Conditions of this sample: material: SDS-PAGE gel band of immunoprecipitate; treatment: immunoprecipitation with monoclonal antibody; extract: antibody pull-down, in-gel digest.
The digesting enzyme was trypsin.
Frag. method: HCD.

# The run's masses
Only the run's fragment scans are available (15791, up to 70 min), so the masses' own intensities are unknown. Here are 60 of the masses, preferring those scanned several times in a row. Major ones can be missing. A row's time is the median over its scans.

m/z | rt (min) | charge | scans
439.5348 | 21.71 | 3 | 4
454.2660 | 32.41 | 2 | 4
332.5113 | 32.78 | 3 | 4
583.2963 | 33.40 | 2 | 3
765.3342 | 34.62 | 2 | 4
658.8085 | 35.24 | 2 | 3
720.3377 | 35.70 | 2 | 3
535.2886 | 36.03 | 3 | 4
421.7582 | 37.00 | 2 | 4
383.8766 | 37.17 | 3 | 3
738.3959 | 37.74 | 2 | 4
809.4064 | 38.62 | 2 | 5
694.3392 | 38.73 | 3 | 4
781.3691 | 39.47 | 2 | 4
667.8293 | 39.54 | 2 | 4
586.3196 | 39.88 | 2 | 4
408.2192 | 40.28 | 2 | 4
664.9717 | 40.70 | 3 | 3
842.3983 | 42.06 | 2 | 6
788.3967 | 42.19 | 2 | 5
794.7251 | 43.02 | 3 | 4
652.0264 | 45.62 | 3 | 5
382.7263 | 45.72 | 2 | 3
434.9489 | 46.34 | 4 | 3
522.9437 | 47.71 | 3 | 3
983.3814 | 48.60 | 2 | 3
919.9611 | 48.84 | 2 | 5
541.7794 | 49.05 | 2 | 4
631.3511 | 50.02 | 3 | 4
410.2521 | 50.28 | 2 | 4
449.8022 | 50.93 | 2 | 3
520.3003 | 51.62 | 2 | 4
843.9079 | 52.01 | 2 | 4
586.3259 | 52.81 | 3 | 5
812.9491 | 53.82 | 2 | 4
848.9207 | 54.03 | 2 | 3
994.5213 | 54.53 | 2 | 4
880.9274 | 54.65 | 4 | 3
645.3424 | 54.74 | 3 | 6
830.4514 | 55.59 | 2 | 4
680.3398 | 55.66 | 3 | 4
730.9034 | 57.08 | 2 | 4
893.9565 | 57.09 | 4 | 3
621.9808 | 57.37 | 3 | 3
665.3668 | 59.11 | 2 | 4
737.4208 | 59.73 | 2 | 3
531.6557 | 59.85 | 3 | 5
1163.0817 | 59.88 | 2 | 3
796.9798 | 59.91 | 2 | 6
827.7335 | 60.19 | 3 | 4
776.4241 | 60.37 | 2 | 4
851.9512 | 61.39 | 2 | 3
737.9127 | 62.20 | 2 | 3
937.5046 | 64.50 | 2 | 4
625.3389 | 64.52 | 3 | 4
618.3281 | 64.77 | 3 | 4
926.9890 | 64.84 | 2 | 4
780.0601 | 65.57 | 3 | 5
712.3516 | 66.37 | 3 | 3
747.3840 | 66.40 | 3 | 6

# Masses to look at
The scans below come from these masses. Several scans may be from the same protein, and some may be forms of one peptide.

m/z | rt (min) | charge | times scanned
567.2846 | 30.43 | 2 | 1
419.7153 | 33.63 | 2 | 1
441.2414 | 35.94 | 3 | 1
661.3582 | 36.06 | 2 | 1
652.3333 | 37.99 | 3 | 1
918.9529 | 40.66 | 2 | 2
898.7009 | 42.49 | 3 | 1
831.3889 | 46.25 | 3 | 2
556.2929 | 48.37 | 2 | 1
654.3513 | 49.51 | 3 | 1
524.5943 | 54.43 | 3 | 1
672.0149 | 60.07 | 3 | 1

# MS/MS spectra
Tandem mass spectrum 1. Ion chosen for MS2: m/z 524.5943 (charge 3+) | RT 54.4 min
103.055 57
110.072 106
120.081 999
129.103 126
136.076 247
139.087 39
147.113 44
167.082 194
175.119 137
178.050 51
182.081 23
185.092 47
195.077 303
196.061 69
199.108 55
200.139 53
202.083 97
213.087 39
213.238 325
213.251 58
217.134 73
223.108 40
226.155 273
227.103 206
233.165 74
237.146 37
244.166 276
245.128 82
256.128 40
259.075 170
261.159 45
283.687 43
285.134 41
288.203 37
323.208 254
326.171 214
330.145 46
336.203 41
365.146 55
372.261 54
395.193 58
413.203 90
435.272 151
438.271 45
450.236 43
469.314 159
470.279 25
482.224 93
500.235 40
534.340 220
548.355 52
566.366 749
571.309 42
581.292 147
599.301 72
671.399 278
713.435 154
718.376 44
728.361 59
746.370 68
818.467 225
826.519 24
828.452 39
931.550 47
Proposed sequence: EM(+15.99)YSNIFHVFIR
Confidence: 99%
Peak assignments:
110.072 → imm. H
120.081 → imm. F
136.076 → imm. Y
175.119 → y1
213.087 → b2-CH4SO
259.075 → b2-H2O
288.203 → y2
336.203 → y5++
365.146 → internal-YSN
435.272 → y3
534.340 → y4
671.399 → y5
818.467 → y6
931.550 → y7

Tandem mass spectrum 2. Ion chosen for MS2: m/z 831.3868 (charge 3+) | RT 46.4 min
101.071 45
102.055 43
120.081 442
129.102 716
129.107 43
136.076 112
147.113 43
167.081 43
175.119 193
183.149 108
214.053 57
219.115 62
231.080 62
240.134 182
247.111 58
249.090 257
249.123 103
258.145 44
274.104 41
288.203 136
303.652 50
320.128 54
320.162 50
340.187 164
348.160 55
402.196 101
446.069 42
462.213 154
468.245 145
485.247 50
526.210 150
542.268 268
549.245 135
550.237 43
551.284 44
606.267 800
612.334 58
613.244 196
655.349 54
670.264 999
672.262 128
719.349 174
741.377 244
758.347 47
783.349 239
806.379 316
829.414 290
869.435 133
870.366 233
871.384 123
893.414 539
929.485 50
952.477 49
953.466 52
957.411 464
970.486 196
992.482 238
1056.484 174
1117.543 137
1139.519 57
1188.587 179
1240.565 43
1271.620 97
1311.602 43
Proposed sequence: GSEKPLEQTFATM(+15.99)VSSLGSGMM(+31.99)R
Confidence: 45%
Other possibilities: GSEKPLEQTFATM(+15.99)VSSLGSGM(+31.99)MR [40%]
Peak assignments (first sequence):
101.071 → imm. Q
102.055 → imm. E
120.081 → imm. F
175.119 → y1
219.115 → internal-M(+15.99)V-CO
231.080 → internal-TM(+15.99)-H2O
240.134 → internal-EK-H2O
247.111 → internal-M(+15.99)V
249.090 → internal-TM(+15.99)
249.123 → internal-TF
258.145 → internal-EK
274.104 → b3
320.128 → internal-ATM(+15.99)
320.162 → internal-TFA
340.187 → internal-PLE
348.160 → internal-TM(+15.99)V
402.196 → b4
468.245 → internal-PLEQ
526.210 → y4
612.334 → b6
613.244 → y5
670.264 → y6
741.377 → b7
783.349 → y7
869.435 → b8
952.477 → b9-H2O
953.466 → b9-NH3
957.411 → y9
970.486 → b9
1056.484 → y10
1117.543 → b10
1139.519 → y11-CH4SO
1188.587 → b11
1240.565 → y12-CH4SO
1271.620 → b12-H2O
1311.602 → y13-CH4SO

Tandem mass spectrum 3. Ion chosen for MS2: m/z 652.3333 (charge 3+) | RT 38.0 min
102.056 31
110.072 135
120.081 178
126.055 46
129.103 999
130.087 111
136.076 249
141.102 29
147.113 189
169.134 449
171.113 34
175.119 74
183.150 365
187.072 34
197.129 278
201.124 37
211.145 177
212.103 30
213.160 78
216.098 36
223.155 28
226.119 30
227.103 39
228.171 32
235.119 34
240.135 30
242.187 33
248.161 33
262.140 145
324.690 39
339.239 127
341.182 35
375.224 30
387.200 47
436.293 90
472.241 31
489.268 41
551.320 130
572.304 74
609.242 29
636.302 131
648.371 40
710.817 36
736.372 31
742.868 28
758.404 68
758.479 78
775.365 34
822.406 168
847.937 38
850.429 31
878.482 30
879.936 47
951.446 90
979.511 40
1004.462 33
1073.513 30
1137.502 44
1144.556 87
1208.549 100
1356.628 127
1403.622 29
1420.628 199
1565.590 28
Proposed sequence: VPPIKPN(+0.98)AGEESVM(+15.99)NLDK
Confidence: 95%
Peak assignments:
102.056 → imm. E
129.103 → y1-H2O
130.087 → y1-NH3
147.113 → y1
169.134 → a2
197.129 → b2
262.140 → y2
339.239 → internal-PIK
341.182 → internal-KPN(+0.98)
375.224 → y3
436.293 → internal-PPIK
472.241 → y4-NH3
489.268 → y4
551.320 → internal-PIKPN(+0.98)
572.304 → y5-CH4SO
636.302 → y5
648.371 → internal-PPIKPN(+0.98)
710.817 → y13++
758.404 → y7-CH4SO
822.406 → y7
847.937 → y16-CH4SO++
879.936 → y16++
951.446 → y8
1073.513 → y10-CH4SO
1137.502 → y10
1144.556 → y11-CH4SO
1208.549 → y11
1356.628 → y13-CH4SO
1420.628 → y13

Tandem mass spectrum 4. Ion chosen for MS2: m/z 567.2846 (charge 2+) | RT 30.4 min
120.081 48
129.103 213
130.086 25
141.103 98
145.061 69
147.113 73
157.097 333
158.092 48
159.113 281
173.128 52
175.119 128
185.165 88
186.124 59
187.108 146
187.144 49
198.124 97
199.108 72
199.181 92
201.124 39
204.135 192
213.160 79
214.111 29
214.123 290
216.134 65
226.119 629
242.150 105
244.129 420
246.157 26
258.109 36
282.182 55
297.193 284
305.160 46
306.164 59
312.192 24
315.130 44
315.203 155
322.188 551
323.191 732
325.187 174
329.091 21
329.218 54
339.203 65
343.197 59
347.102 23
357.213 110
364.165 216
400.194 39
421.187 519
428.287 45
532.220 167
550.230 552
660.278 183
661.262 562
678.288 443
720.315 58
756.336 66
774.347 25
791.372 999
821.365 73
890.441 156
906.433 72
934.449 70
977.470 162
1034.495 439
Proposed sequence: VGSVLQEGC(+57.02)GK
Confidence: 99%
Peak assignments:
129.103 → a2
130.086 → y1-NH3
145.061 → internal-GS
147.113 → y1
157.097 → b2
185.165 → internal-VL-CO
186.124 → y2-H2O
187.108 → y2-NH3
204.135 → y2
213.160 → internal-VL
216.134 → a3
226.119 → b3-H2O
242.150 → internal-LQ
244.129 → b3
258.109 → internal-QE
315.130 → internal-QEG
315.203 → a4
325.187 → b4-H2O
329.091 → internal-EGC(+57.02)-H2O
343.197 → b4
347.102 → internal-EGC(+57.02)
357.213 → internal-GSVL
364.165 → y3
421.187 → y4
532.220 → y5-H2O
550.230 → y5
660.278 → y6-H2O
661.262 → y6-NH3
678.288 → y6
774.347 → y7-NH3
791.372 → y7
890.441 → y8
977.470 → y9
1034.495 → y10

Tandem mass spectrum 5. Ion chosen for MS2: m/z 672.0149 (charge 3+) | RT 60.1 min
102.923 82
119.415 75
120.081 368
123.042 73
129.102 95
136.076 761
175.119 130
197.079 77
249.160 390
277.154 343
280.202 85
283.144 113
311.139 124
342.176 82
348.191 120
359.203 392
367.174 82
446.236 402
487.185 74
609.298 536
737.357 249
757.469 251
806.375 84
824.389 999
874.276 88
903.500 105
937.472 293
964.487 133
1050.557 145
Proposed sequence: YLALQDLM(+15.99)LLSQYSPSR
Confidence: 99%
Peak assignments:
136.076 → imm. Y
175.119 → y1
249.160 → a2
277.154 → b2
342.176 → y3-NH3
348.191 → b3
359.203 → y3
446.236 → y4
609.298 → y5
737.357 → y6
806.375 → y7-H2O
824.389 → y7
937.472 → y8
964.487 → b8
1050.557 → y9

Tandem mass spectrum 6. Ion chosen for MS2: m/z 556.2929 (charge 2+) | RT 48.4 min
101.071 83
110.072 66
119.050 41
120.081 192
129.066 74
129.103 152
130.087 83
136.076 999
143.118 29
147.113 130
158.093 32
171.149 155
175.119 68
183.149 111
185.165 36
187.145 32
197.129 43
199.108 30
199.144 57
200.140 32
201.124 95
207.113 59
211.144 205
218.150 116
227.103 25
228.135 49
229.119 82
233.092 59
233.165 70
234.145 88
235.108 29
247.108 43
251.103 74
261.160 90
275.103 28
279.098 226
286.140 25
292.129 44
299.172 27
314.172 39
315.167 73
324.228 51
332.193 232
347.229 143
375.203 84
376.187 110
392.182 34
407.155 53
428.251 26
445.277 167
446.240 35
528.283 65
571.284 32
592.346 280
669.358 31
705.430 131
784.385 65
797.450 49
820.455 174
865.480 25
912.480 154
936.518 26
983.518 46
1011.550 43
Proposed sequence: GAYDIFLNAK
Confidence: 99%
Peak assignments:
101.071 → a2
120.081 → imm. F
129.066 → b2
129.103 → y1-H2O
130.087 → y1-NH3
136.076 → imm. Y
147.113 → y1
200.140 → y2-H2O
201.124 → y2-NH3
207.113 → internal-AY-CO
218.150 → y2
228.135 → internal-LN
229.119 → internal-DI
233.165 → internal-IF-CO
235.108 → internal-AY
251.103 → internal-YD-CO
261.160 → internal-IF
279.098 → internal-YD
292.129 → b3
299.172 → internal-LNA
315.167 → y3-NH3
332.193 → y3
375.203 → internal-FLN
376.187 → internal-DIF
392.182 → internal-YDI
407.155 → b4
428.251 → y4-NH3
445.277 → y4
446.240 → internal-FLNA
592.346 → y5
705.430 → y6
820.455 → y7
983.518 → y8

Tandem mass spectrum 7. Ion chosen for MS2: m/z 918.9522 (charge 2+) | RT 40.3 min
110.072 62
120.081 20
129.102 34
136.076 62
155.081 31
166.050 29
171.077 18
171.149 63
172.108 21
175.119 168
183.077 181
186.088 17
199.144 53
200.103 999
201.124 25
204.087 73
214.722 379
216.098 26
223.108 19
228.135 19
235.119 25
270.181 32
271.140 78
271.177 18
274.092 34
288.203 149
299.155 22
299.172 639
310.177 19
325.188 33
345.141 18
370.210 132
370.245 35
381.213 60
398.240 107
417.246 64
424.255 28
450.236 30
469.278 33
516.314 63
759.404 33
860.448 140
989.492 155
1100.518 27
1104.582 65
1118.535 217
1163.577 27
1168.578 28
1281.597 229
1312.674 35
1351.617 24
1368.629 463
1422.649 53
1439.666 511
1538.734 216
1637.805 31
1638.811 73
Proposed sequence: AQVVASYEETNEVEIR
Confidence: 99%
Peak assignments:
136.076 → imm. Y
171.149 → internal-VV-CO
172.108 → a2
175.119 → y1
183.077 → b2-NH3
199.144 → internal-VV
200.103 → b2
216.098 → internal-TN
228.135 → internal-QV
270.181 → internal-VVA
271.177 → a3
288.203 → y2
299.172 → b3
345.141 → internal-ETN
370.245 → a4
381.213 → b4-NH3
398.240 → b4
417.246 → y3
469.278 → b5
516.314 → y4
759.404 → y6
860.448 → y7
989.492 → y8
1100.518 → y9-H2O
1118.535 → y9
1281.597 → y10
1368.629 → y11
1422.649 → y12-NH3
1439.666 → y12
1538.734 → y13
1637.805 → y14

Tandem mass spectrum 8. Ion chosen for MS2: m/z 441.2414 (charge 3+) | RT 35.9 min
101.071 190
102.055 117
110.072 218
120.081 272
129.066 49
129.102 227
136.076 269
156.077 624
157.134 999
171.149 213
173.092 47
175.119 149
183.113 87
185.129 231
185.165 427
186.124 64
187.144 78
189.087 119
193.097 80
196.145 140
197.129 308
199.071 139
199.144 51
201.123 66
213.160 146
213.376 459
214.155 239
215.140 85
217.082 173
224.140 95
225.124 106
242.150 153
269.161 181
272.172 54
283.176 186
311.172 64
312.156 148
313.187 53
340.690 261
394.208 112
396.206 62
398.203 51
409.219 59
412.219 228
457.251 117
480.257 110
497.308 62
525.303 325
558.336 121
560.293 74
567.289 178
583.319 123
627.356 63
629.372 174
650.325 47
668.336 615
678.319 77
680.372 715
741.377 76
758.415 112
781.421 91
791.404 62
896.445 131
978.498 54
Proposed sequence: ALQLSEPGKEIH
Confidence: 99%
Peak assignments:
101.071 → imm. Q
102.055 → imm. E
110.072 → imm. H
156.077 → y1
157.134 → a2
185.129 → b2
269.161 → y2
283.176 → internal-PGK
313.187 → b3
340.690 → y6++
396.206 → y7-H2O++
398.203 → y3
412.219 → internal-EPGK
525.303 → internal-PGKEI
560.293 → y10-H2O++
583.319 → y5
680.372 → y6
791.404 → y7-H2O
896.445 → y8

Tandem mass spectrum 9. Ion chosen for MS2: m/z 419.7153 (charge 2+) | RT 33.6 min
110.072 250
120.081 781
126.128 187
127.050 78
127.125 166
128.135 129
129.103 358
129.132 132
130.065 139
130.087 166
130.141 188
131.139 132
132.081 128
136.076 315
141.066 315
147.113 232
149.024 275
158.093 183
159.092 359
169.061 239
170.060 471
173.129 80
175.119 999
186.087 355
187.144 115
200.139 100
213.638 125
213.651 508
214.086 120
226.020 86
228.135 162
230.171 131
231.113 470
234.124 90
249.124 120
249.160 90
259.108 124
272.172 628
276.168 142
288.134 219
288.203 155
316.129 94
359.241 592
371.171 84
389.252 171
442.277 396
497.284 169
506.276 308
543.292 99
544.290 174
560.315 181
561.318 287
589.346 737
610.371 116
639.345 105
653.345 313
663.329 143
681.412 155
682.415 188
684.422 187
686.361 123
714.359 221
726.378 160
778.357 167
Proposed sequence: ANFM(+15.99)AIR
Confidence: 99%
Peak assignments:
120.081 → imm. F
158.093 → a2
169.061 → b2-NH3
175.119 → y1
186.087 → b2
288.203 → y2
316.129 → b3-NH3
359.241 → y3
442.277 → y4-CH4SO
506.276 → y4
589.346 → y5-CH4SO
653.345 → y5

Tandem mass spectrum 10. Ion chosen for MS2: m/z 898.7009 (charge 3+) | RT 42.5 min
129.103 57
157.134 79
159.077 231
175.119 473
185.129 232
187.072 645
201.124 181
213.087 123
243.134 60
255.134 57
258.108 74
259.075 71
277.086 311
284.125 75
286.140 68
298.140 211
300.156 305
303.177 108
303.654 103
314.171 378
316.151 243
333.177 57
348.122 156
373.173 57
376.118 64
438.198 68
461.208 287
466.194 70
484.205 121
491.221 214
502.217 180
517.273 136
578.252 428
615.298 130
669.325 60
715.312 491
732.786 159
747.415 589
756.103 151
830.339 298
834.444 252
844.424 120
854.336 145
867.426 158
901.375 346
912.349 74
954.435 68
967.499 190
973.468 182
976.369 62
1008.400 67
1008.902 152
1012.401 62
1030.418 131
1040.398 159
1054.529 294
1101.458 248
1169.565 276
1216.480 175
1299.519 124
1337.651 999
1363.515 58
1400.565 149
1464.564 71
Proposed sequence: GELSDLGAEDGWTM(+15.99)DAEADHSGGSDR
Confidence: 99%
Peak assignments:
159.077 → a2
175.119 → y1
187.072 → b2
201.124 → internal-LS
243.134 → internal-EL
258.108 → internal-GAE
286.140 → internal-DLG
298.140 → internal-LSD-H2O
300.156 → b3
316.151 → internal-LSD
373.173 → internal-SDLG
484.205 → b5-H2O
491.221 → y5
502.217 → b5
578.252 → y6
615.298 → b6
715.312 → y7
732.786 → y14++
830.339 → y8
854.336 → y16++
901.375 → y9
976.369 → y18++
1008.400 → y20-CH4SO++
1008.902 → y20-CH4SO++ M+1
1012.401 → y10-H2O
1030.418 → y10
1040.398 → y20++
1101.458 → y11
1216.480 → y12
1299.519 → y13-CH4SO
1363.515 → y13
1400.565 → y14-CH4SO
1464.564 → y14
Probably co-isolated: M(+15.99)AEIGEHVAPSEAANSLEQAQAAAER, 3+, precursor 899.43. Ions: b3 348.122, b4 461.208, y5 517.273, y8 844.424, b9 954.435, y9 973.468

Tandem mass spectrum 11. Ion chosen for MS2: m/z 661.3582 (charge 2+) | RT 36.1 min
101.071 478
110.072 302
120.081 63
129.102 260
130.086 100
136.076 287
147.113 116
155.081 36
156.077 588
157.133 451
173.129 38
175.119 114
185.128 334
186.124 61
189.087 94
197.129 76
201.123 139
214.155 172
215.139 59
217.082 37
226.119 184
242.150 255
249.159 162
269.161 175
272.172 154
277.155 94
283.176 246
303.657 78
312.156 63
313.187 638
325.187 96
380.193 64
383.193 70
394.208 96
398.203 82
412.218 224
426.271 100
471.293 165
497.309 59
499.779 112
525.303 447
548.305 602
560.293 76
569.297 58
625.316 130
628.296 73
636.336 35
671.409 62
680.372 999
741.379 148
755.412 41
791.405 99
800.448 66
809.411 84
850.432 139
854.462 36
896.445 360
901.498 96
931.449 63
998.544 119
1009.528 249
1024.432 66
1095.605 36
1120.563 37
Same neutral mass as scan 8, at another charge and at about the same time. Shared peaks include scan 8's b2, b3, y1, y2, y3, y6 and y8.
Proposed sequence: ALQLSEPGKEIH
Confidence: 99%
Peak assignments:
101.071 → imm. Q
110.072 → imm. H
155.081 → internal-PG
156.077 → y1
157.133 → a2
173.129 → internal-LS-CO
185.128 → b2
186.124 → internal-GK
189.087 → internal-SE-CO
201.123 → internal-LS
214.155 → internal-LQ-CO
217.082 → internal-SE
242.150 → internal-LQ
269.161 → y2
283.176 → internal-PGK
313.187 → b3
380.193 → y3-H2O
398.203 → y3
412.218 → internal-EPGK
426.271 → b4
525.303 → internal-PGKEI
560.293 → y10-H2O++
569.297 → y10++
625.316 → b6-NH3
680.372 → y6
791.405 → y7-H2O
809.411 → y7
896.445 → y8
1009.528 → y9
1120.563 → y10-NH3

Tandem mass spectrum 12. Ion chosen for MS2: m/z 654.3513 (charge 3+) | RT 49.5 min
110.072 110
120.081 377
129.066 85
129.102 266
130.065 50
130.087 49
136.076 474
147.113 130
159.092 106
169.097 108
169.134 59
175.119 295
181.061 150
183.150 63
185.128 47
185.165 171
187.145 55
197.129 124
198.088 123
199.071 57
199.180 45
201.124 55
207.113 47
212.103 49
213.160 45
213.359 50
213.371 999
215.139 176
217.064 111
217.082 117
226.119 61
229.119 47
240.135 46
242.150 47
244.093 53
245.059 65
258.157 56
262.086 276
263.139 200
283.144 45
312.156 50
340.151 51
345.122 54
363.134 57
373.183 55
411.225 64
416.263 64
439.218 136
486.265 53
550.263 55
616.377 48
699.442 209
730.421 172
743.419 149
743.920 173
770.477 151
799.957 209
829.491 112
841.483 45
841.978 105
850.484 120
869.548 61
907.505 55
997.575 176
Proposed sequence: M(+15.99)NTLANRFPAVNSLIQR
Confidence: 99%
Peak assignments:
120.081 → imm. F
175.119 → y1
198.088 → b2-CH4SO
245.059 → b2-NH3
262.086 → b2
345.122 → b3-H2O
363.134 → b3
416.263 → y3
616.377 → y5
730.421 → y6
743.419 → y13++
743.920 → y13++ M+1
799.957 → y14++
829.491 → y7
841.483 → y15-H2O++
841.978 → y15-NH3++
850.484 → y15++
907.505 → y16++
997.575 → y9

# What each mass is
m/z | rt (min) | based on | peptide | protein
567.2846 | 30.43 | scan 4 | VGSVLQEGC(+57.02)GK | SDHA
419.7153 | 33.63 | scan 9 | ANFM(+15.99)AIR | GOSR1
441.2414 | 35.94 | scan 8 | ALQLSEPGKEIH | TMEM126A
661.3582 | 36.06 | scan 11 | ALQLSEPGKEIH | TMEM126A
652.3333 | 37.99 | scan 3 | VPPIKPN(+0.98)AGEESVM(+15.99)NLDK | SDHA
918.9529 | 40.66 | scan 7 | AQVVASYEETNEVEIR | AKAP1
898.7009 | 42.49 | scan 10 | GELSDLGAEDGWTM(+15.99)DAEADHSGGSDR | AKAP1
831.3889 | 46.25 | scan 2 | GSEKPLEQTFATM(+15.99)VSSLGSGMM(+31.99)R (site uncertain) | SACM1L
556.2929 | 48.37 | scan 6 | GAYDIFLNAK | LRPPRC
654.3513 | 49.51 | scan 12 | M(+15.99)NTLANRFPAVNSLIQR | GOSR1
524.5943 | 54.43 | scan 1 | EM(+15.99)YSNIFHVFIR | SLC25A42
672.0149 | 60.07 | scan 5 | YLALQDLM(+15.99)LLSQYSPSR | NDC1

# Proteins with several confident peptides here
- Scans 3 and 4: 2 peptides of Succinate dehydrogenase [ubiquinone] flavoprotein subunit, mitochondrial (SDHA, P31040, Homo sapiens). These scans cover residues 481-498 and 528-538 of its 664 residues.
- Scans 7 and 10: 2 peptides of A-kinase anchor protein 1, mitochondrial (AKAP1, Q92667, Homo sapiens). These scans cover residues 550-575 and 777-792 of its 903 residues.
- Scans 9 and 12: 2 peptides of Golgi SNAP receptor complex member 1 (GOSR1, O95249, Homo sapiens). These scans cover residues 127-133 and 205-221 of its 250 residues.